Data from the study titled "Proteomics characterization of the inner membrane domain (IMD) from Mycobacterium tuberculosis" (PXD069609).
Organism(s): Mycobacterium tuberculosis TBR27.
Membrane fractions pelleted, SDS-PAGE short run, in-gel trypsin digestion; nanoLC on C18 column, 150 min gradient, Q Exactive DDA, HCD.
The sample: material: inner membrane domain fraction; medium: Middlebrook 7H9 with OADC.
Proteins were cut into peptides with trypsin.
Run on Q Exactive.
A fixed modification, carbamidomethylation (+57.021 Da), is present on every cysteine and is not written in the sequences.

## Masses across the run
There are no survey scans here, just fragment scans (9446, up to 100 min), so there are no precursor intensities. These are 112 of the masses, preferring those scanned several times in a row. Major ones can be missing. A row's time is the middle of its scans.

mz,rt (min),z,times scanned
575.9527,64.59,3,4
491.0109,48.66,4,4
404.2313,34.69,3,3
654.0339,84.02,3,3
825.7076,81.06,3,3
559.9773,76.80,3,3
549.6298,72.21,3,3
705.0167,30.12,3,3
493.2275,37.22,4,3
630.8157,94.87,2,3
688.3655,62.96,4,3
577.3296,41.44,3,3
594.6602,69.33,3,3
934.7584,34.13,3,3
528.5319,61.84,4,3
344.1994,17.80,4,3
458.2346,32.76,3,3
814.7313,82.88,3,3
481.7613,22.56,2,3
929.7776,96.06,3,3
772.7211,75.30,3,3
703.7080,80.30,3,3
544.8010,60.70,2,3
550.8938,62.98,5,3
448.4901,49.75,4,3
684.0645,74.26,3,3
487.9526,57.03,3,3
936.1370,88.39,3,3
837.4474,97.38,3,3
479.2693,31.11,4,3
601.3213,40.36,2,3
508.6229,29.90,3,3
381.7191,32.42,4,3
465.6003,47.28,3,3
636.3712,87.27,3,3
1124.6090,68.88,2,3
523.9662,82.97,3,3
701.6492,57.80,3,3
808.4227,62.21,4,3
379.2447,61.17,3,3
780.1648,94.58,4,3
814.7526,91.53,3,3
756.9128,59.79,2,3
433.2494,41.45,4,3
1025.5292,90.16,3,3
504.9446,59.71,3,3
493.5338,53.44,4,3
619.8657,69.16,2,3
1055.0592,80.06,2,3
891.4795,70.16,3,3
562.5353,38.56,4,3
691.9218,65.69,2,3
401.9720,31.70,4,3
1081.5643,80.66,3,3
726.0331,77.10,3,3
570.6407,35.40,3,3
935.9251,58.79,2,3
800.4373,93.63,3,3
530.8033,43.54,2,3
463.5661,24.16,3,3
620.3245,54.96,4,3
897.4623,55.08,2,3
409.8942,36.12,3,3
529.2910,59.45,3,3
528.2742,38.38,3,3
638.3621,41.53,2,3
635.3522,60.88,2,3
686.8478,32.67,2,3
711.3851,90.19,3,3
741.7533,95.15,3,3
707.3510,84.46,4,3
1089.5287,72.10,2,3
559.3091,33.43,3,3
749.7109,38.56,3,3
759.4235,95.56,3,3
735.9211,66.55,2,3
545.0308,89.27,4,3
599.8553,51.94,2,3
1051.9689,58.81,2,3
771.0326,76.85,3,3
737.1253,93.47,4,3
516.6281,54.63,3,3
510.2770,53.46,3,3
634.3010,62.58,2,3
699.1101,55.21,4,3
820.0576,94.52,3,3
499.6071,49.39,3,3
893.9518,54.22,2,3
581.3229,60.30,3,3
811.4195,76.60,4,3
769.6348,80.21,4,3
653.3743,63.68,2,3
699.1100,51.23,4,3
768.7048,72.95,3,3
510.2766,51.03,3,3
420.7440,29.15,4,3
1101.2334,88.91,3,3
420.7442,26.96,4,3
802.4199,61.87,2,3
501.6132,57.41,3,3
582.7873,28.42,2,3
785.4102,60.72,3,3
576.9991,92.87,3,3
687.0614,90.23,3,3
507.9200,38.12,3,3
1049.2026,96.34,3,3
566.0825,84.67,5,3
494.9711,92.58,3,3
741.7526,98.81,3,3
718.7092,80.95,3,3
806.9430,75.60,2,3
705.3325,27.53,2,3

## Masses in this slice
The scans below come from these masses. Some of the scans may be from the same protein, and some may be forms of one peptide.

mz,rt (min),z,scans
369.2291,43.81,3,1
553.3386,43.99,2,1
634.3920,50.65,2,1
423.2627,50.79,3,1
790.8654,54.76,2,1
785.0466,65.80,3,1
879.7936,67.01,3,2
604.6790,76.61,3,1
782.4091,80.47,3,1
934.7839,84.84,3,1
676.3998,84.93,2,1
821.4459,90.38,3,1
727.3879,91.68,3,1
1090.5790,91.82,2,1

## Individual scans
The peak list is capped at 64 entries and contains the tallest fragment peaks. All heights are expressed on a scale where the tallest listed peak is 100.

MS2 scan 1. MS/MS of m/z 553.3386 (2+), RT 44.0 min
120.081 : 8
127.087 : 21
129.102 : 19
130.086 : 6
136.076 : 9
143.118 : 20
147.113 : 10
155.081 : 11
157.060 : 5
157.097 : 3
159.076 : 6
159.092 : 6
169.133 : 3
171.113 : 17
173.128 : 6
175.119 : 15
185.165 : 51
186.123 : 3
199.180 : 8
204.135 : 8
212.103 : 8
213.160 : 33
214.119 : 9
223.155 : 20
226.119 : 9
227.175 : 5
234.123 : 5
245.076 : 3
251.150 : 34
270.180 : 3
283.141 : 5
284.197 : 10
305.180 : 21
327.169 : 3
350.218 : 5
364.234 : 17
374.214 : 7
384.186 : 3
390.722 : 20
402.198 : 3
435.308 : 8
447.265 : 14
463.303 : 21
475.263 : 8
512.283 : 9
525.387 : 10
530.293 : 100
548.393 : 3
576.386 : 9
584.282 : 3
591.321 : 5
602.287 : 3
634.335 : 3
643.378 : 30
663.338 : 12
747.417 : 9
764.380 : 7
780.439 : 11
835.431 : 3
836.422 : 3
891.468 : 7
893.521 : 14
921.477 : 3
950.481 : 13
Match: LVLHIPQTGK - 99%
Source protein: Phthioceranic/hydroxyphthioceranic acid synthase (pks2, P9WQE9)
Explained peaks:
120.081 : 8 (?)
127.087 : 21 (?)
129.102 : 19 (y1-H2O)
130.086 : 6 (y1-NH3)
136.076 : 9 (?)
143.118 : 20 (?)
147.113 : 10 (y1)
155.081 : 11 (?)
157.060 : 5 (?)
157.097 : 3 (?)
159.076 : 6 (int(TG))
159.092 : 6 (?)
169.133 : 3 (?)
171.113 : 17 (?)
173.128 : 6 (?)
175.119 : 15 (?)
185.165 : 51 (a2)
186.123 : 3 (y2-H2O)
199.180 : 8 (?)
204.135 : 8 (y2)
212.103 : 8 (?)
213.160 : 33 (b2)
214.119 : 9 (?)
223.155 : 20 (int(LH-CO))
226.119 : 9 (int(PQ))
227.175 : 5 (?)
234.123 : 5 (?)
245.076 : 3 (?)
251.150 : 34 (int(LH))
270.180 : 3 (?)
283.141 : 5 (?)
284.197 : 10 (?)
305.180 : 21 (y3)
327.169 : 3 (int(PQT))
350.218 : 5 (int(VLH))
364.234 : 17 (int(LHI))
374.214 : 7 (?)
384.186 : 3 (int(PQTG))
390.722 : 20 (y7^2)
402.198 : 3 (?)
435.308 : 8 (a4)
447.265 : 14 (y8^2)
463.303 : 21 (b4)
475.263 : 8 (?)
512.283 : 9 (y5-H2O)
525.387 : 10 (?)
530.293 : 100 (y5)
548.393 : 3 (a5)
576.386 : 9 (b5)
584.282 : 3 (?)
591.321 : 5 (?)
602.287 : 3 (?)
634.335 : 3 (?)
643.378 : 30 (y6)
663.338 : 12 (?)
747.417 : 9 (?)
764.380 : 7 (?)
780.439 : 11 (y7)
835.431 : 3 (?)
836.422 : 3 (?)
891.468 : 7 (?)
893.521 : 14 (y8)
921.477 : 3 (?)
950.481 : 13 (?)

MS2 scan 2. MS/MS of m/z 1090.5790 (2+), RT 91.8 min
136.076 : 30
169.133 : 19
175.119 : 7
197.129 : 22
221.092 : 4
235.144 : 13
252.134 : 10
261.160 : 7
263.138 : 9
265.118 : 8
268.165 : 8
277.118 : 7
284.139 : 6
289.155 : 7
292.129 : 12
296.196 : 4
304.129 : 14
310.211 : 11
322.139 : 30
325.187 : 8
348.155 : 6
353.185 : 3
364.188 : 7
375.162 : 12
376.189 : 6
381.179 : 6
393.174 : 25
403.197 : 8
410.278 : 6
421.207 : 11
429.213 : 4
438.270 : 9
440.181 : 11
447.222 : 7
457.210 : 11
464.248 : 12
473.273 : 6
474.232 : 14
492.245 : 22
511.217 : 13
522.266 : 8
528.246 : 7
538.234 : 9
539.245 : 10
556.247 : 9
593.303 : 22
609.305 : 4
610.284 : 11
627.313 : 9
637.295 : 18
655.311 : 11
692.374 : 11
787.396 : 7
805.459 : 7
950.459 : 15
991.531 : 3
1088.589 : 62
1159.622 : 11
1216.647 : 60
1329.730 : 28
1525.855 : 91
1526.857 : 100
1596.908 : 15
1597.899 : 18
Match: VYTGYAPVIGAPWLVAFAER - 99%
Source protein: Phthioceranic/hydroxyphthioceranic acid synthase (pks2, P9WQE9)
Explained peaks:
136.076 : 30 (imm Y)
169.133 : 19 (int(PV-CO))
175.119 : 7 (y1)
197.129 : 22 (int(PV))
221.092 : 4 (int(GY))
235.144 : 13 (a2)
252.134 : 10 (?)
261.160 : 7 (?)
263.138 : 9 (b2)
265.118 : 8 (int(YT))
268.165 : 8 (int(APV))
277.118 : 7 (?)
284.139 : 6 (int(PW))
289.155 : 7 (?)
292.129 : 12 (int(GYA))
296.196 : 4 (?)
304.129 : 14 (int(YTG-H2O))
310.211 : 11 (int(PVI))
322.139 : 30 (int(YTG))
325.187 : 8 (?)
348.155 : 6 (int(FAE))
353.185 : 3 (?)
364.188 : 7 (b3)
375.162 : 12 (?)
376.189 : 6 (?)
381.179 : 6 (?)
393.174 : 25 (int(TGYA))
403.197 : 8 (b4-H2O)
410.278 : 6 (?)
421.207 : 11 (b4)
429.213 : 4 (?)
438.270 : 9 (int(PVIGA))
440.181 : 11 (?)
447.222 : 7 (?)
457.210 : 11 (?)
464.248 : 12 (?)
473.273 : 6 (?)
474.232 : 14 (?)
492.245 : 22 (?)
511.217 : 13 (?)
522.266 : 8 (y4)
528.246 : 7 (?)
538.234 : 9 (?)
539.245 : 10 (?)
556.247 : 9 (?)
593.303 : 22 (y5)
609.305 : 4 (?)
610.284 : 11 (?)
627.313 : 9 (a6)
637.295 : 18 (b6-H2O)
655.311 : 11 (b6)
692.374 : 11 (y6)
787.396 : 7 (?)
805.459 : 7 (y7)
950.459 : 15 (?)
991.531 : 3 (y8)
1088.589 : 62 (y9)
1159.622 : 11 (y10)
1216.647 : 60 (y11)
1329.730 : 28 (y12)
1525.855 : 91 (y14)
1526.857 : 100 (y14 iso1)
1596.908 : 15 (y15)
1597.899 : 18 (y15 iso1)

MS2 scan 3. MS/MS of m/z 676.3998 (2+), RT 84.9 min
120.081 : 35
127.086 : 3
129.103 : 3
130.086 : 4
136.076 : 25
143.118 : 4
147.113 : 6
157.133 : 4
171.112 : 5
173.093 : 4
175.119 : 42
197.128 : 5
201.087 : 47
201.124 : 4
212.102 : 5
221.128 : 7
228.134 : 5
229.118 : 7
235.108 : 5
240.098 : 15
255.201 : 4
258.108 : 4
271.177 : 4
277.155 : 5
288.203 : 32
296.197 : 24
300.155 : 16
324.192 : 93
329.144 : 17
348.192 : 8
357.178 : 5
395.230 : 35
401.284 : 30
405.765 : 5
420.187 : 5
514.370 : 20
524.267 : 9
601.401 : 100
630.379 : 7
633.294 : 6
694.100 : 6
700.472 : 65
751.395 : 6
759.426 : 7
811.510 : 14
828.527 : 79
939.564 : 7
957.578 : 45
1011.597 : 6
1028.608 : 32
Match: [Gln->pyro-Glu]-QLVAEQVSLILR - 99%
Source protein: Phthioceranic/hydroxyphthioceranic acid synthase (pks2, P9WQE9)
Explained peaks:
120.081 : 35 (?)
127.086 : 3 (?)
129.103 : 3 (?)
130.086 : 4 (?)
136.076 : 25 (?)
143.118 : 4 (int(VA-CO))
147.113 : 6 (?)
157.133 : 4 (?)
171.112 : 5 (int(VA))
173.093 : 4 (int(AE-CO))
175.119 : 42 (y1)
197.128 : 5 (a2)
201.087 : 47 (int(AE))
201.124 : 4 (int(SL))
212.102 : 5 (?)
221.128 : 7 (?)
228.134 : 5 (int(QV))
229.118 : 7 (?)
235.108 : 5 (?)
240.098 : 15 (int(EQ-H2O))
255.201 : 4 (?)
258.108 : 4 (int(EQ))
271.177 : 4 (y2-NH3)
277.155 : 5 (?)
288.203 : 32 (y2)
296.197 : 24 (a3)
300.155 : 16 (int(VAE))
324.192 : 93 (b3)
329.144 : 17 (int(AEQ))
348.192 : 8 (?)
357.178 : 5 (int(EQV))
395.230 : 35 (b4)
401.284 : 30 (y3)
405.765 : 5 (y7-H2O^2)
420.187 : 5 (?)
514.370 : 20 (y4)
524.267 : 9 (b5)
601.401 : 100 (y5)
630.379 : 7 (?)
633.294 : 6 (?)
694.100 : 6 (?)
700.472 : 65 (y6)
751.395 : 6 (b7)
759.426 : 7 (?)
811.510 : 14 (y7-NH3)
828.527 : 79 (y7)
939.564 : 7 (y8-H2O)
957.578 : 45 (y8)
1011.597 : 6 (?)
1028.608 : 32 (y9)

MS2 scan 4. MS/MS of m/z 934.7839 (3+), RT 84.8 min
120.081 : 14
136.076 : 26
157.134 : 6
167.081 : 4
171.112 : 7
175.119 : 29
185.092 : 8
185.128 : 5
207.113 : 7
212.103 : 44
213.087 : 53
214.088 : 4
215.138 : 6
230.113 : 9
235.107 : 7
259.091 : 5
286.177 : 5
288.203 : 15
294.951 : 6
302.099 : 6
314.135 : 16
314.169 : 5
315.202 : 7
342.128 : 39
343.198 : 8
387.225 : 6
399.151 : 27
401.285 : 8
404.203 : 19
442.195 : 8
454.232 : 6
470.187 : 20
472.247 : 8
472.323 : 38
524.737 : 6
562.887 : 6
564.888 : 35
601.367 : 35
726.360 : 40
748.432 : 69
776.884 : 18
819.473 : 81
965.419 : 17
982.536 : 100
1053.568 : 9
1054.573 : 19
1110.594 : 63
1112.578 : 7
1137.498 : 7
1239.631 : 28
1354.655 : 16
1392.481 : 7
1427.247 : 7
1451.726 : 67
Match: ASALEESNYTAITPDEGAYAFEALLR - 99%
Source protein: Phthioceranic/hydroxyphthioceranic acid synthase (pks2, P9WQE9)
Explained peaks:
120.081 : 14 (imm F)
136.076 : 26 (imm Y)
157.134 : 6 (int(AL-CO))
167.081 : 4 (?)
171.112 : 7 (?)
175.119 : 29 (y1)
185.092 : 8 (int(PD-CO))
185.128 : 5 (int(AL))
207.113 : 7 (int(AY-CO))
212.103 : 44 (b3-H2O)
213.087 : 53 (int(PD))
214.088 : 4 (int(PD) iso1)
215.138 : 6 (int(IT))
230.113 : 9 (b3)
235.107 : 7 (int(AY))
259.091 : 5 (int(EE))
286.177 : 5 (int(TAI))
288.203 : 15 (y2)
294.951 : 6 (?)
302.099 : 6 (int(DEG))
314.135 : 16 (int(TPD))
314.169 : 5 (int(ALE))
315.202 : 7 (a4)
342.128 : 39 (int(PDE))
343.198 : 8 (b4)
387.225 : 6 (int(TAIT))
399.151 : 27 (int(PDEG))
401.285 : 8 (y3)
404.203 : 19 (?)
442.195 : 8 (?)
454.232 : 6 (b5-H2O)
470.187 : 20 (int(PDEGA))
472.247 : 8 (b5)
472.323 : 38 (y4)
524.737 : 6 (?)
562.887 : 6 (?)
564.888 : 35 (?)
601.367 : 35 (y5)
726.360 : 40 (y13^2)
748.432 : 69 (y6)
776.884 : 18 (y14^2)
819.473 : 81 (y7)
965.419 : 17 (b9)
982.536 : 100 (y8)
1053.568 : 9 (y9)
1054.573 : 19 (?)
1110.594 : 63 (y10)
1112.578 : 7 (?)
1137.498 : 7 (b11)
1239.631 : 28 (y11)
1354.655 : 16 (y12)
1392.481 : 7 (?)
1427.247 : 7 (?)
1451.726 : 67 (y13)

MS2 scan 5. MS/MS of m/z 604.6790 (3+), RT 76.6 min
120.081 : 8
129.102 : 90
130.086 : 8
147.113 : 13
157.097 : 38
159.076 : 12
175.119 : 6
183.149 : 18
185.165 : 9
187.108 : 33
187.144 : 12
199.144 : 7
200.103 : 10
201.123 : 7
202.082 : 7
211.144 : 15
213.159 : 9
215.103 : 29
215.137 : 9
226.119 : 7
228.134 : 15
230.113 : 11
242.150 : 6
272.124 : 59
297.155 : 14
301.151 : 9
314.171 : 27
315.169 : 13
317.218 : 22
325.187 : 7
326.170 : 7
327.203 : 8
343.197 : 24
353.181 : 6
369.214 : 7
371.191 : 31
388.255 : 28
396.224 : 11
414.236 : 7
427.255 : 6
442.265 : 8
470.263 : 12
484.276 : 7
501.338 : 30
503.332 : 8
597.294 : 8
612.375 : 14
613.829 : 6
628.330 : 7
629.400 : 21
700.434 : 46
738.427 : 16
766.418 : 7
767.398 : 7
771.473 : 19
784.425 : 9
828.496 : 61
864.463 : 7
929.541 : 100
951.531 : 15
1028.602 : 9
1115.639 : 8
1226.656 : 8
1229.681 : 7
Match: GVDVVLNSVTGAAQLAGLK - 99%
Source protein: Phthioceranic/hydroxyphthioceranic acid synthase (pks2, P9WQE9)
Explained peaks:
120.081 : 8 (?)
129.102 : 90 (a2)
130.086 : 8 (y1-NH3)
147.113 : 13 (y1)
157.097 : 38 (b2)
159.076 : 12 (int(TG))
175.119 : 6 (?)
183.149 : 18 (?)
185.165 : 9 (int(VL-CO))
187.108 : 33 (int(SV))
187.144 : 12 (?)
199.144 : 7 (int(VV))
200.103 : 10 (int(AQ))
201.123 : 7 (int(VT))
202.082 : 7 (int(NS))
211.144 : 15 (?)
213.159 : 9 (int(VL))
215.103 : 29 (int(VD))
215.137 : 9 (?)
226.119 : 7 (?)
228.134 : 15 (int(LN))
230.113 : 11 (int(TGA))
242.150 : 6 (int(QL))
272.124 : 59 (b3)
297.155 : 14 (int(LNS-H2O))
301.151 : 9 (int(NSV))
314.171 : 27 (int(VDV))
315.169 : 13 (int(LNS))
317.218 : 22 (y3)
325.187 : 7 (?)
326.170 : 7 (?)
327.203 : 8 (int(VLN))
343.197 : 24 (a4)
353.181 : 6 (b4-H2O)
369.214 : 7 (?)
371.191 : 31 (b4)
388.255 : 28 (y4)
396.224 : 11 (?)
414.236 : 7 (int(VLNS))
427.255 : 6 (int(DVVL))
442.265 : 8 (a5)
470.263 : 12 (b5)
484.276 : 7 (?)
501.338 : 30 (y5)
503.332 : 8 (?)
597.294 : 8 (?)
612.375 : 14 (y6-NH3)
613.829 : 6 (?)
628.330 : 7 (?)
629.400 : 21 (y6)
700.434 : 46 (y7)
738.427 : 16 (?)
766.418 : 7 (?)
767.398 : 7 (b8-NH3)
771.473 : 19 (y8)
784.425 : 9 (b8)
828.496 : 61 (y9)
864.463 : 7 (?)
929.541 : 100 (y10)
951.531 : 15 (?)
1028.602 : 9 (y11)
1115.639 : 8 (y12)
1226.656 : 8 (?)
1229.681 : 7 (y13)

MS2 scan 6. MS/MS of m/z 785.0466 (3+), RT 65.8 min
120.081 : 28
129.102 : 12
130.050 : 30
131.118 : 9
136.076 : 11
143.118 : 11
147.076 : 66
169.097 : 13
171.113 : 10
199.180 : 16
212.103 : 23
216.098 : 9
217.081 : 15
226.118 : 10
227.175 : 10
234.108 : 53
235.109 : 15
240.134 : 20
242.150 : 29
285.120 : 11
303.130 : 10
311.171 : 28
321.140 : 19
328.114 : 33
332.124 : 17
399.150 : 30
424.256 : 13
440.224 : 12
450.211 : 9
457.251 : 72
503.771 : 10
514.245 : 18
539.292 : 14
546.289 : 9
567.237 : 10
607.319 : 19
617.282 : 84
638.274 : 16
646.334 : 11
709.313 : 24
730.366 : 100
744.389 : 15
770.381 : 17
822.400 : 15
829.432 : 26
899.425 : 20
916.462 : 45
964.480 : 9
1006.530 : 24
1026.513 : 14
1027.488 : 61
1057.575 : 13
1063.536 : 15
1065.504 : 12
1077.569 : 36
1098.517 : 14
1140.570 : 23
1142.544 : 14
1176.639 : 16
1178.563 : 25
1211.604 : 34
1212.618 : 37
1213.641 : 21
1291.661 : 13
Match: GLADHLYEQLAPDDAPAAALSSQ - 99%
Source protein: Phthioceranic/hydroxyphthioceranic acid synthase (pks2, P9WQE9)
Explained peaks:
120.081 : 28 (?)
129.102 : 12 (?)
130.050 : 30 (y1-NH3)
131.118 : 9 (?)
136.076 : 11 (imm Y)
143.118 : 11 (a2)
147.076 : 66 (y1)
169.097 : 13 (?)
171.113 : 10 (b2)
199.180 : 16 (?)
212.103 : 23 (?)
216.098 : 9 (y2-H2O)
217.081 : 15 (y2-NH3)
226.118 : 10 (?)
227.175 : 10 (?)
234.108 : 53 (y2)
235.109 : 15 (y2 iso1)
240.134 : 20 (int(APA))
242.150 : 29 (b3)
285.120 : 11 (?)
303.130 : 10 (y3-H2O)
311.171 : 28 (int(APAA))
321.140 : 19 (y3)
328.114 : 33 (int(PDD))
332.124 : 17 (?)
399.150 : 30 (int(APDD))
424.256 : 13 (int(PAAAL))
440.224 : 12 (?)
450.211 : 9 (?)
457.251 : 72 (?)
503.771 : 10 (?)
514.245 : 18 (b9^2)
539.292 : 14 (?)
546.289 : 9 (?)
567.237 : 10 (int(PDDAPA))
607.319 : 19 (b6)
617.282 : 84 (?)
638.274 : 16 (?)
646.334 : 11 (?)
709.313 : 24 (?)
730.366 : 100 (?)
744.389 : 15 (y8)
770.381 : 17 (b7)
822.400 : 15 (?)
829.432 : 26 (?)
899.425 : 20 (b8)
916.462 : 45 (?)
964.480 : 9 (?)
1006.530 : 24 (?)
1026.513 : 14 (?)
1027.488 : 61 (b9)
1057.575 : 13 (?)
1063.536 : 15 (?)
1065.504 : 12 (?)
1077.569 : 36 (?)
1098.517 : 14 (?)
1140.570 : 23 (b10)
1142.544 : 14 (?)
1176.639 : 16 (?)
1178.563 : 25 (?)
1211.604 : 34 (b11)
1212.618 : 37 (b11 iso1)
1213.641 : 21 (b11 iso2)
1291.661 : 13 (?)

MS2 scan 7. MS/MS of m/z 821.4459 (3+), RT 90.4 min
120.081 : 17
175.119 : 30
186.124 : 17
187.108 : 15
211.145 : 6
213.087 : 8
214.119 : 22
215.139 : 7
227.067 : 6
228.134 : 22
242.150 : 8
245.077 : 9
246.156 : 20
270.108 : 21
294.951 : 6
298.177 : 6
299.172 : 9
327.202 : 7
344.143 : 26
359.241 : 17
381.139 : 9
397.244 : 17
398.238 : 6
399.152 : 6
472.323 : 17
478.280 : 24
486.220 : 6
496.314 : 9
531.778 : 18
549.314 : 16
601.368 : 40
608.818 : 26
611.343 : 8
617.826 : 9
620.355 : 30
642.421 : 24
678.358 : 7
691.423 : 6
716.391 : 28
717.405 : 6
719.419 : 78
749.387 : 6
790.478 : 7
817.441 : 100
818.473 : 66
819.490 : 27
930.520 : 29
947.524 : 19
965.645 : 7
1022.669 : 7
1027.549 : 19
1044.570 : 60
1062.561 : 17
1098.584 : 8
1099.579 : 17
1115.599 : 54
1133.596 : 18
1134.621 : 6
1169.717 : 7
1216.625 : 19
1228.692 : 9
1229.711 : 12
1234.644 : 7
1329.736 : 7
Match: GVLHAAAVVEDATLANITDELLAR - 99%
Source protein: Phthioceranic/hydroxyphthioceranic acid synthase (pks2, P9WQE9)
Explained peaks:
120.081 : 17 (?)
175.119 : 30 (y1)
186.124 : 17 (?)
187.108 : 15 (?)
211.145 : 6 (?)
213.087 : 8 (?)
214.119 : 22 (int(AAA))
215.139 : 7 (int(TL))
227.067 : 6 (int(ED-H2O))
228.134 : 22 (int(NI))
242.150 : 8 (int(AAV))
245.077 : 9 (int(ED))
246.156 : 20 (y2)
270.108 : 21 (?)
294.951 : 6 (?)
298.177 : 6 (?)
299.172 : 9 (int(LAN))
327.202 : 7 (?)
344.143 : 26 (int(VED))
359.241 : 17 (y3)
381.139 : 9 (?)
397.244 : 17 (?)
398.238 : 6 (?)
399.152 : 6 (?)
472.323 : 17 (y4)
478.280 : 24 (b5)
486.220 : 6 (?)
496.314 : 9 (?)
531.778 : 18 (b11^2)
549.314 : 16 (b6)
601.368 : 40 (y5)
608.818 : 26 (b13-H2O^2)
611.343 : 8 (?)
617.826 : 9 (b13^2)
620.355 : 30 (b7)
642.421 : 24 (?)
678.358 : 7 (?)
691.423 : 6 (a8)
716.391 : 28 (y6)
717.405 : 6 (y6 iso1)
719.419 : 78 (b8)
749.387 : 6 (?)
790.478 : 7 (?)
817.441 : 100 (y7)
818.473 : 66 (?)
819.490 : 27 (?)
930.520 : 29 (y8)
947.524 : 19 (b10)
965.645 : 7 (?)
1022.669 : 7 (?)
1027.549 : 19 (y9-NH3)
1044.570 : 60 (y9)
1062.561 : 17 (b11)
1098.584 : 8 (y10-NH3)
1099.579 : 17 (?)
1115.599 : 54 (y10)
1133.596 : 18 (b12)
1134.621 : 6 (?)
1169.717 : 7 (?)
1216.625 : 19 (b13-H2O)
1228.692 : 9 (y11)
1229.711 : 12 (y11 iso1)
1234.644 : 7 (b13)
1329.736 : 7 (y12)

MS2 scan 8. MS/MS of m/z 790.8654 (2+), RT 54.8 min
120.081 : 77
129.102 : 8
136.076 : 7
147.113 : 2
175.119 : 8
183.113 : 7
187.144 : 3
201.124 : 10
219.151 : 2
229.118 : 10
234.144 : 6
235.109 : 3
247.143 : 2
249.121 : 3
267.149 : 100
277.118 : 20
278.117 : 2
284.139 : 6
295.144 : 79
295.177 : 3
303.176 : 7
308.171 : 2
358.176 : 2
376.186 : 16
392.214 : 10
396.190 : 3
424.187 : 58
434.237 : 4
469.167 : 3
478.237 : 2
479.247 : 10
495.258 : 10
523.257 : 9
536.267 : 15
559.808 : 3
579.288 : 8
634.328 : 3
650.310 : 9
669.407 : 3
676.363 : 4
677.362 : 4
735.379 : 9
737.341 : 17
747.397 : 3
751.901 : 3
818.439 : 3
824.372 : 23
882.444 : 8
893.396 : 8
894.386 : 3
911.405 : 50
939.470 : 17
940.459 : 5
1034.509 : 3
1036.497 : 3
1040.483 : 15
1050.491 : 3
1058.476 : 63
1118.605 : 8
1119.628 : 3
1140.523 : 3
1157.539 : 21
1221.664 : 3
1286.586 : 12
Match: FFEVFSSSNGSGTSK - 99%
Source protein: Phthioceranic/hydroxyphthioceranic acid synthase (pks2, P9WQE9)
Explained peaks:
120.081 : 77 (imm F)
129.102 : 8 (y1-H2O)
136.076 : 7 (?)
147.113 : 2 (y1)
175.119 : 8 (?)
183.113 : 7 (?)
187.144 : 3 (?)
201.124 : 10 (int(EV-CO))
219.151 : 2 (int(VF-CO))
229.118 : 10 (int(EV))
234.144 : 6 (y2)
235.109 : 3 (int(FS))
247.143 : 2 (int(VF))
249.121 : 3 (int(FE-CO))
267.149 : 100 (a2)
277.118 : 20 (int(FE))
278.117 : 2 (int(FE) iso1)
284.139 : 6 (?)
295.144 : 79 (b2)
295.177 : 3 (?)
303.176 : 7 (?)
308.171 : 2 (?)
358.176 : 2 (int(FEV-H2O))
376.186 : 16 (int(FEV))
392.214 : 10 (y4)
396.190 : 3 (a3)
424.187 : 58 (b3)
434.237 : 4 (?)
469.167 : 3 (?)
478.237 : 2 (?)
479.247 : 10 (y5)
495.258 : 10 (a4)
523.257 : 9 (b4)
536.267 : 15 (y6)
559.808 : 3 (?)
579.288 : 8 (?)
634.328 : 3 (?)
650.310 : 9 (y7)
669.407 : 3 (?)
676.363 : 4 (?)
677.362 : 4 (?)
735.379 : 9 (?)
737.341 : 17 (y8)
747.397 : 3 (?)
751.901 : 3 (?)
818.439 : 3 (?)
824.372 : 23 (y9)
882.444 : 8 (?)
893.396 : 8 (y10-H2O)
894.386 : 3 (y10-NH3)
911.405 : 50 (y10)
939.470 : 17 (?)
940.459 : 5 (?)
1034.509 : 3 (?)
1036.497 : 3 (?)
1040.483 : 15 (?)
1050.491 : 3 (?)
1058.476 : 63 (y11)
1118.605 : 8 (?)
1119.628 : 3 (?)
1140.523 : 3 (y12-NH3)
1157.539 : 21 (y12)
1221.664 : 3 (?)
1286.586 : 12 (y13)

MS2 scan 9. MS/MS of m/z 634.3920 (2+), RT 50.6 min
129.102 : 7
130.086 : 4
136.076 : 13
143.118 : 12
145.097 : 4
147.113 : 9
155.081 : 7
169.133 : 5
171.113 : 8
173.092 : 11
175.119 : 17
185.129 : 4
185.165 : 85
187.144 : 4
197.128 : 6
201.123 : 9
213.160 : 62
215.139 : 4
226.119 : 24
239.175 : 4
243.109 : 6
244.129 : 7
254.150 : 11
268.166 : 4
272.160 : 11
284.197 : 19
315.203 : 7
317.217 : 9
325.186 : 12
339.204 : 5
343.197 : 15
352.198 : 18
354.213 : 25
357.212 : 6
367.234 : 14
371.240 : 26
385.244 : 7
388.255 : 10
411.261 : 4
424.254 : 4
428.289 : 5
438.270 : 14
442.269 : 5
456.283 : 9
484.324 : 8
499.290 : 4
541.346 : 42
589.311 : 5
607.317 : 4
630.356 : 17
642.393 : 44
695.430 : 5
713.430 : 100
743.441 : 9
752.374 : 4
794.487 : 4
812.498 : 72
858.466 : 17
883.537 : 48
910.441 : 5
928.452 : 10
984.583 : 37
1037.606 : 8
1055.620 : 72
Match: LVATAVATGLPVR - 99%
Source protein: Phthioceranic/hydroxyphthioceranic acid synthase (pks2, P9WQE9)
Explained peaks:
129.102 : 7 (?)
130.086 : 4 (?)
136.076 : 13 (?)
143.118 : 12 (int(VA-CO))
145.097 : 4 (int(AT-CO))
147.113 : 9 (?)
155.081 : 7 (int(AT-H2O))
169.133 : 5 (int(PV-CO))
171.113 : 8 (int(VA))
173.092 : 11 (int(AT))
175.119 : 17 (y1)
185.129 : 4 (?)
185.165 : 85 (a2)
187.144 : 4 (?)
197.128 : 6 (int(PV))
201.123 : 9 (?)
213.160 : 62 (b2)
215.139 : 4 (?)
226.119 : 24 (int(ATA-H2O))
239.175 : 4 (?)
243.109 : 6 (?)
244.129 : 7 (int(ATA))
254.150 : 11 (int(VAT-H2O))
268.166 : 4 (int(GLP))
272.160 : 11 (int(VAT))
284.197 : 19 (b3)
315.203 : 7 (?)
317.217 : 9 (?)
325.186 : 12 (?)
339.204 : 5 (?)
343.197 : 15 (int(VATA))
352.198 : 18 (?)
354.213 : 25 (y3-NH3)
357.212 : 6 (?)
367.234 : 14 (b4-H2O)
371.240 : 26 (y3)
385.244 : 7 (b4)
388.255 : 10 (?)
411.261 : 4 (?)
424.254 : 4 (?)
428.289 : 5 (a5)
438.270 : 14 (b5-H2O)
442.269 : 5 (y9^2)
456.283 : 9 (b5)
484.324 : 8 (y4)
499.290 : 4 (?)
541.346 : 42 (y5)
589.311 : 5 (?)
607.317 : 4 (?)
630.356 : 17 (?)
642.393 : 44 (y6)
695.430 : 5 (?)
713.430 : 100 (y7)
743.441 : 9 (?)
752.374 : 4 (?)
794.487 : 4 (y8-H2O)
812.498 : 72 (y8)
858.466 : 17 (?)
883.537 : 48 (y9)
910.441 : 5 (?)
928.452 : 10 (?)
984.583 : 37 (y10)
1037.606 : 8 (y11-H2O)
1055.620 : 72 (y11)
Looks chimeric with: TLHPASYTGLDLNQAGIK, 3+, precursor 633.67. Ions: 147.113 (y1) | 215.139 (b2) | 317.217 (y3) | 352.198 (b3) | 388.255 (y4) | 607.317 (b6) | 630.356 (y6) | 743.441 (y7) | 858.466 (y8) | 928.452 (b9)

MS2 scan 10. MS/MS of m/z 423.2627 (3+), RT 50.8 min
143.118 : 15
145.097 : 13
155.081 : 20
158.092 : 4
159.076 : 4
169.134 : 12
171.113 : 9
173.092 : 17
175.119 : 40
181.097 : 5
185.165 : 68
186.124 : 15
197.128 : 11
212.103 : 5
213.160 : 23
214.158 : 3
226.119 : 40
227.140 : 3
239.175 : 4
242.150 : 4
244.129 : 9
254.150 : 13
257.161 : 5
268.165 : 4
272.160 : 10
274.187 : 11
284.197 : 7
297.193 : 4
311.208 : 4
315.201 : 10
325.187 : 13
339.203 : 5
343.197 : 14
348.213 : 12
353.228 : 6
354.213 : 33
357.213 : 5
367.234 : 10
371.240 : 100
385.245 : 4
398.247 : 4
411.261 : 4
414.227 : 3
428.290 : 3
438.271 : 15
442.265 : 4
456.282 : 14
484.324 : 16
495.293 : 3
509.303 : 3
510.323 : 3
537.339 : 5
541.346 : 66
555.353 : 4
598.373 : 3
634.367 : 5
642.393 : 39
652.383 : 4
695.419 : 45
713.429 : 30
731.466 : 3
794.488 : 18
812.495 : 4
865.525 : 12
The same neutral mass as scan 9, at another charge and at about the same time. Recurring here: that scan's b5, y1, y3, y4, y5, y6, y7 and y8.
Match: LVATAVATGLPVR - 99%
Source protein: Phthioceranic/hydroxyphthioceranic acid synthase (pks2, P9WQE9)
Explained peaks:
143.118 : 15 (int(VA-CO))
145.097 : 13 (int(AT-CO))
155.081 : 20 (int(AT-H2O))
158.092 : 4 (y1-NH3)
159.076 : 4 (int(TG))
169.134 : 12 (int(PV-CO))
171.113 : 9 (int(VA))
173.092 : 17 (int(AT))
175.119 : 40 (y1)
181.097 : 5 (?)
185.165 : 68 (a2)
186.124 : 15 (y3^2)
197.128 : 11 (int(PV))
212.103 : 5 (?)
213.160 : 23 (b2)
214.158 : 3 (?)
226.119 : 40 (int(ATA-H2O))
227.140 : 3 (?)
239.175 : 4 (?)
242.150 : 4 (int(AVA))
244.129 : 9 (int(ATA))
254.150 : 13 (int(VAT-H2O))
257.161 : 5 (y2-NH3)
268.165 : 4 (int(GLP))
272.160 : 10 (int(VAT))
274.187 : 11 (y2)
284.197 : 7 (b3)
297.193 : 4 (?)
311.208 : 4 (?)
315.201 : 10 (?)
325.187 : 13 (?)
339.203 : 5 (?)
343.197 : 14 (int(VATA))
348.213 : 12 (y7-H2O^2)
353.228 : 6 (y3-H2O)
354.213 : 33 (y3-NH3)
357.213 : 5 (?)
367.234 : 10 (b4-H2O)
371.240 : 100 (y3)
385.245 : 4 (b4)
398.247 : 4 (?)
411.261 : 4 (?)
414.227 : 3 (?)
428.290 : 3 (a5)
438.271 : 15 (b5-H2O)
442.265 : 4 (?)
456.282 : 14 (b5)
484.324 : 16 (y4)
495.293 : 3 (?)
509.303 : 3 (?)
510.323 : 3 (?)
537.339 : 5 (b6-H2O)
541.346 : 66 (y5)
555.353 : 4 (b6)
598.373 : 3 (?)
634.367 : 5 (?)
642.393 : 39 (y6)
652.383 : 4 (?)
695.419 : 45 (y7-H2O)
713.429 : 30 (y7)
731.466 : 3 (?)
794.488 : 18 (y8-H2O)
812.495 : 4 (y8)
865.525 : 12 (y9-H2O)

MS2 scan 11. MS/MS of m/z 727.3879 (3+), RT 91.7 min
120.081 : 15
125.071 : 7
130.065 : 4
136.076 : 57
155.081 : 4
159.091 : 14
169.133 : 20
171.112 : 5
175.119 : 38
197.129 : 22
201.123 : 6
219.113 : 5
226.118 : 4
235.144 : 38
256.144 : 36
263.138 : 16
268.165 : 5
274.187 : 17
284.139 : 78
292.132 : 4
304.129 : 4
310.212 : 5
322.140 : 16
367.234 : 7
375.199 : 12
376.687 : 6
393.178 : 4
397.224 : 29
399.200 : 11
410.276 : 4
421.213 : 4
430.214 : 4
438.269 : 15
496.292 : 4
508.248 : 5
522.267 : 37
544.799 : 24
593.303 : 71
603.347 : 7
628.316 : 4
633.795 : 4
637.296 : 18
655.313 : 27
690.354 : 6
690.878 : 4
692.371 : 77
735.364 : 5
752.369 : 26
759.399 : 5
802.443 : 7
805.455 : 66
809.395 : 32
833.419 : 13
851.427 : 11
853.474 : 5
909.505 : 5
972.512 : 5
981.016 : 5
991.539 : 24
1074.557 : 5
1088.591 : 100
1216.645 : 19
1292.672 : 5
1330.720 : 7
Same neutral mass as scan 2, at another charge and at about the same time. Recurring here: that scan's y1, y4, y5, y6, y7, y8, y9 and y11.
Match: VYTGYAPVIGAPWLVAFAER - 99%
Source protein: Phthioceranic/hydroxyphthioceranic acid synthase (pks2, P9WQE9)
Explained peaks:
120.081 : 15 (imm F)
125.071 : 7 (?)
130.065 : 4 (?)
136.076 : 57 (imm Y)
155.081 : 4 (?)
159.091 : 14 (imm W)
169.133 : 20 (int(PV-CO))
171.112 : 5 (int(IG))
175.119 : 38 (y1)
197.129 : 22 (int(PV))
201.123 : 6 (?)
219.113 : 5 (int(AF))
226.118 : 4 (int(GAP))
235.144 : 38 (a2)
256.144 : 36 (int(PW-CO))
263.138 : 16 (b2)
268.165 : 5 (int(APV))
274.187 : 17 (?)
284.139 : 78 (int(PW))
292.132 : 4 (int(GYA))
304.129 : 4 (int(YTG-H2O))
310.212 : 5 (int(PVI))
322.140 : 16 (int(YTG))
367.234 : 7 (int(PVIG))
375.199 : 12 (y3)
376.687 : 6 (?)
393.178 : 4 (int(TGYA))
397.224 : 29 (int(PWL))
399.200 : 11 (?)
410.276 : 4 (?)
421.213 : 4 (b4)
430.214 : 4 (?)
438.269 : 15 (int(PVIGA))
496.292 : 4 (int(PWLV))
508.248 : 5 (?)
522.267 : 37 (y4)
544.799 : 24 (y9^2)
593.303 : 71 (y5)
603.347 : 7 (?)
628.316 : 4 (?)
633.795 : 4 (?)
637.296 : 18 (b6-H2O)
655.313 : 27 (b6)
690.354 : 6 (?)
690.878 : 4 (?)
692.371 : 77 (y6)
735.364 : 5 (?)
752.369 : 26 (b7)
759.399 : 5 (?)
802.443 : 7 (?)
805.455 : 66 (y7)
809.395 : 32 (?)
833.419 : 13 (b8-H2O)
851.427 : 11 (b8)
853.474 : 5 (?)
909.505 : 5 (?)
972.512 : 5 (?)
981.016 : 5 (?)
991.539 : 24 (y8)
1074.557 : 5 (b11-H2O)
1088.591 : 100 (y9)
1216.645 : 19 (y11)
1292.672 : 5 (?)
1330.720 : 7 (?)

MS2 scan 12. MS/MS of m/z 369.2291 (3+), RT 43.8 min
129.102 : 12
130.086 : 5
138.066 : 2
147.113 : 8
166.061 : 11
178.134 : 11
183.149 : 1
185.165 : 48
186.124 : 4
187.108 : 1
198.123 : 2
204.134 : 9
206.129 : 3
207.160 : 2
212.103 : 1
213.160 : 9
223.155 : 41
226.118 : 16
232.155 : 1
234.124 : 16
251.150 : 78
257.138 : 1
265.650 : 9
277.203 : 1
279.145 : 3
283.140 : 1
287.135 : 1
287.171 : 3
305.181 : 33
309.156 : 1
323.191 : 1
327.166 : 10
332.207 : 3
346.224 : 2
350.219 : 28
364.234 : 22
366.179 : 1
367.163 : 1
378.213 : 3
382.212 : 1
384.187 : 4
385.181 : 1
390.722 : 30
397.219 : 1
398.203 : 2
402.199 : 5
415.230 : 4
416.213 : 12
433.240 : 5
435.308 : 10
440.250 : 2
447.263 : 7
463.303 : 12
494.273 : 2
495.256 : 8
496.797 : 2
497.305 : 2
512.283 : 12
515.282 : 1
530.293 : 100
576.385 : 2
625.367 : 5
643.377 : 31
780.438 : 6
The same neutral mass as scan 1, in a different charge state and at about the same time. The peaks in common include scan 1's y1, y2, y3, y5, y6, y7, y7^2 and y8^2.
Match: LVLHIPQTGK - 99%
Source protein: Phthioceranic/hydroxyphthioceranic acid synthase (pks2, P9WQE9)
Explained peaks:
129.102 : 12 (y1-H2O)
130.086 : 5 (y1-NH3)
138.066 : 2 (?)
147.113 : 8 (y1)
166.061 : 11 (?)
178.134 : 11 (?)
183.149 : 1 (?)
185.165 : 48 (a2)
186.124 : 4 (y2-H2O)
187.108 : 1 (y2-NH3)
198.123 : 2 (int(PQ-CO))
204.134 : 9 (y2)
206.129 : 3 (?)
207.160 : 2 (?)
212.103 : 1 (?)
213.160 : 9 (b2)
223.155 : 41 (int(LH-CO))
226.118 : 16 (int(PQ))
232.155 : 1 (b4^2)
234.124 : 16 (?)
251.150 : 78 (int(LH))
257.138 : 1 (y5-NH3^2)
265.650 : 9 (y5^2)
277.203 : 1 (?)
279.145 : 3 (?)
283.140 : 1 (?)
287.135 : 1 (int(QTG))
287.171 : 3 (y3-H2O)
305.181 : 33 (y3)
309.156 : 1 (int(PQT-H2O))
323.191 : 1 (?)
327.166 : 10 (int(PQT))
332.207 : 3 (?)
346.224 : 2 (?)
350.219 : 28 (int(VLH))
364.234 : 22 (int(LHI))
366.179 : 1 (?)
367.163 : 1 (?)
378.213 : 3 (?)
382.212 : 1 (y7-NH3^2)
384.187 : 4 (int(PQTG))
385.181 : 1 (?)
390.722 : 30 (y7^2)
397.219 : 1 (?)
398.203 : 2 (?)
402.199 : 5 (?)
415.230 : 4 (y4-H2O)
416.213 : 12 (y4-NH3)
433.240 : 5 (y4)
435.308 : 10 (a4)
440.250 : 2 (int(IPQT))
447.263 : 7 (y8^2)
463.303 : 12 (b4)
494.273 : 2 (?)
495.256 : 8 (?)
496.797 : 2 (y9^2)
497.305 : 2 (y9^2 iso1)
512.283 : 12 (y5-H2O)
515.282 : 1 (?)
530.293 : 100 (y5)
576.385 : 2 (b5)
625.367 : 5 (y6-H2O)
643.377 : 31 (y6)
780.438 : 6 (y7)

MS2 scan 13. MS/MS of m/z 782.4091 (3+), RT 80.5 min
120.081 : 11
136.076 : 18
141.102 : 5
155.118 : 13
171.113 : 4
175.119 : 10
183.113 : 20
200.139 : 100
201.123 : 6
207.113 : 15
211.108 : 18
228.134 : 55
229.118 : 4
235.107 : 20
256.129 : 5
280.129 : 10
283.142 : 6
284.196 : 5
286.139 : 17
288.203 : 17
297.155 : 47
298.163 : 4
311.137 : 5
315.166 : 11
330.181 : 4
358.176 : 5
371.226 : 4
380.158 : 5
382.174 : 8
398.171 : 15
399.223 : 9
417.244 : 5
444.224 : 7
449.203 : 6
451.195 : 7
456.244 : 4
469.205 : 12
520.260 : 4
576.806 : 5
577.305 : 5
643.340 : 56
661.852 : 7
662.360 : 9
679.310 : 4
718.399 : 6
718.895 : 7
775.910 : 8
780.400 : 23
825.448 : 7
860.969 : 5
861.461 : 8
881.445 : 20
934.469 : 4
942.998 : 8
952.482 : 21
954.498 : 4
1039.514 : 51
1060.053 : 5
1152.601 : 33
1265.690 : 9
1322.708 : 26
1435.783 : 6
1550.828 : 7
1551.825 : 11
Match: NLSFYAVDLGLLSATHPEELR - 99%
Source protein: Phthioceranic/hydroxyphthioceranic acid synthase (pks2, P9WQE9)
Explained peaks:
120.081 : 11 (imm F)
136.076 : 18 (imm Y)
141.102 : 5 (?)
155.118 : 13 (?)
171.113 : 4 (int(AV))
175.119 : 10 (y1)
183.113 : 20 (int(LS-H2O))
200.139 : 100 (a2)
201.123 : 6 (int(LS))
207.113 : 15 (int(SF-CO))
211.108 : 18 (b2-NH3)
228.134 : 55 (b2)
229.118 : 4 (int(DL))
235.107 : 20 (int(SF))
256.129 : 5 (?)
280.129 : 10 (?)
283.142 : 6 (int(FY-CO))
284.196 : 5 (int(LGL))
286.139 : 17 (int(AVD))
288.203 : 17 (y2)
297.155 : 47 (b3-H2O)
298.163 : 4 (b3-H2O iso1)
311.137 : 5 (int(FY))
315.166 : 11 (b3)
330.181 : 4 (?)
358.176 : 5 (?)
371.226 : 4 (int(GLLS))
380.158 : 5 (int(SFY-H2O))
382.174 : 8 (int(FYA))
398.171 : 15 (int(SFY))
399.223 : 9 (int(AVDL))
417.244 : 5 (y3)
444.224 : 7 (b4-H2O)
449.203 : 6 (int(YAVD))
451.195 : 7 (?)
456.244 : 4 (?)
469.205 : 12 (int(SFYA))
520.260 : 4 (y9^2)
576.806 : 5 (y10^2)
577.305 : 5 (y10^2 iso1)
643.340 : 56 (y5)
661.852 : 7 (y12^2)
662.360 : 9 (y12^2 iso1)
679.310 : 4 (b6-NH3)
718.399 : 6 (y13^2)
718.895 : 7 (y13^2 iso1)
775.910 : 8 (y14^2)
780.400 : 23 (y6)
825.448 : 7 (y15^2)
860.969 : 5 (y16^2)
861.461 : 8 (y16^2 iso1)
881.445 : 20 (y7)
934.469 : 4 (y8-H2O)
942.998 : 8 (?)
952.482 : 21 (y8)
954.498 : 4 (?)
1039.514 : 51 (y9)
1060.053 : 5 (?)
1152.601 : 33 (y10)
1265.690 : 9 (y11)
1322.708 : 26 (y12)
1435.783 : 6 (y13)
1550.828 : 7 (y14)
1551.825 : 11 (y14 iso1)

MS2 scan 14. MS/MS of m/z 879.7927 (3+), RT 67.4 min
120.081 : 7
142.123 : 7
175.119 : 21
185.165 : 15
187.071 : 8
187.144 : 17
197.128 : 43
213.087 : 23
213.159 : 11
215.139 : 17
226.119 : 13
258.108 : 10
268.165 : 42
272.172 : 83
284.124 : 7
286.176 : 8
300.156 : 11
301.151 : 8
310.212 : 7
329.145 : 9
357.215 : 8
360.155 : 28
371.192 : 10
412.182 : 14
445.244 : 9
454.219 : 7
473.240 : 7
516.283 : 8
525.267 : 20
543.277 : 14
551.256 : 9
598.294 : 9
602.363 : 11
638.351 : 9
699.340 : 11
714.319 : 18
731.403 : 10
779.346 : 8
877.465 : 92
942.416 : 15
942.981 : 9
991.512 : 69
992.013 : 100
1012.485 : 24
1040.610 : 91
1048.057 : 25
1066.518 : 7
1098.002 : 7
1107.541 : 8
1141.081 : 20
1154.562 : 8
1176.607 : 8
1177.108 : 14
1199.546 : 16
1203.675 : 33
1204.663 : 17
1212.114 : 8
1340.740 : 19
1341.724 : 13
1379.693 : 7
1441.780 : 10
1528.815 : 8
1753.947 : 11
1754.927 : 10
Match: LTAAGELPMPQSTHYPLVEAATAIR - 99%
Source protein: Phthioceranic/hydroxyphthioceranic acid synthase (pks2, P9WQE9)
Explained peaks:
120.081 : 7 (?)
142.123 : 7 (?)
175.119 : 21 (y1)
185.165 : 15 (int(LV-CO))
187.071 : 8 (int(GE))
187.144 : 17 (a2)
197.128 : 43 (b2-H2O)
213.087 : 23 (?)
213.159 : 11 (int(LV))
215.139 : 17 (b2)
226.119 : 13 (int(PQ))
258.108 : 10 (int(AGE))
268.165 : 42 (b3-H2O)
272.172 : 83 (?)
284.124 : 7 (?)
286.176 : 8 (b3)
300.156 : 11 (int(GEL))
301.151 : 8 (int(TAAG))
310.212 : 7 (int(PLV))
329.145 : 9 (int(AAGE))
357.215 : 8 (b4)
360.155 : 28 (?)
371.192 : 10 (int(AGEL))
412.182 : 14 (?)
445.244 : 9 (?)
454.219 : 7 (int(PMPQ))
473.240 : 7 (?)
516.283 : 8 (?)
525.267 : 20 (b6-H2O)
543.277 : 14 (b6)
551.256 : 9 (int(PQSTH))
598.294 : 9 (?)
602.363 : 11 (y6)
638.351 : 9 (b7-H2O)
699.340 : 11 (?)
714.319 : 18 (int(PQSTHY))
731.403 : 10 (y7)
779.346 : 8 (?)
877.465 : 92 (y16^2)
942.416 : 15 (?)
942.981 : 9 (y17^2)
991.512 : 69 (y18^2)
992.013 : 100 (y18^2 iso1)
1012.485 : 24 (?)
1040.610 : 91 (y10)
1048.057 : 25 (y19^2)
1066.518 : 7 (?)
1098.002 : 7 (?)
1107.541 : 8 (?)
1141.081 : 20 (y21^2)
1154.562 : 8 (?)
1176.607 : 8 (y22^2)
1177.108 : 14 (y22^2 iso1)
1199.546 : 16 (?)
1203.675 : 33 (y11)
1204.663 : 17 (y11 iso1)
1212.114 : 8 (y23^2)
1340.740 : 19 (y12)
1341.724 : 13 (y12 iso1)
1379.693 : 7 (?)
1441.780 : 10 (y13)
1528.815 : 8 (y14)
1753.947 : 11 (?)
1754.927 : 10 (?)

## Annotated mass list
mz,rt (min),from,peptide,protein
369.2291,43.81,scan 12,LVLHIPQTGK,pks2
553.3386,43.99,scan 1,LVLHIPQTGK,pks2
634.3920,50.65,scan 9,LVATAVATGLPVR,pks2
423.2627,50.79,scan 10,LVATAVATGLPVR,pks2
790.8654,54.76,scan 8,FFEVFSSSNGSGTSK,pks2
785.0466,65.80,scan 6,GLADHLYEQLAPDDAPAAALSSQ,pks2
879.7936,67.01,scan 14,LTAAGELPMPQSTHYPLVEAATAIR,pks2
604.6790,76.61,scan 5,GVDVVLNSVTGAAQLAGLK,pks2
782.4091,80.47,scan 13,NLSFYAVDLGLLSATHPEELR,pks2
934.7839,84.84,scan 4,ASALEESNYTAITPDEGAYAFEALLR,pks2
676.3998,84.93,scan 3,[Gln->pyro-Glu]-QLVAEQVSLILR,pks2
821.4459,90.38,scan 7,GVLHAAAVVEDATLANITDELLAR,pks2
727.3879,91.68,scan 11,VYTGYAPVIGAPWLVAFAER,pks2
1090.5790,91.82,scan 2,VYTGYAPVIGAPWLVAFAER,pks2

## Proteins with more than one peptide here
- Scans 1, 2, 3, 4, 5, 6, 7, 8, 9, 10, 11, 12, 13 and 14: 11 peptides of Phthioceranic/hydroxyphthioceranic acid synthase (pks2, P9WQE9). These scans cover residues 1634-1652, 1682-1702, 1711-1735, 1746-1755, 1841-1877, 1964-1989, 1993-2012, 2015-2029, 2048-2059 and 2104-2126 of its 2126 residues.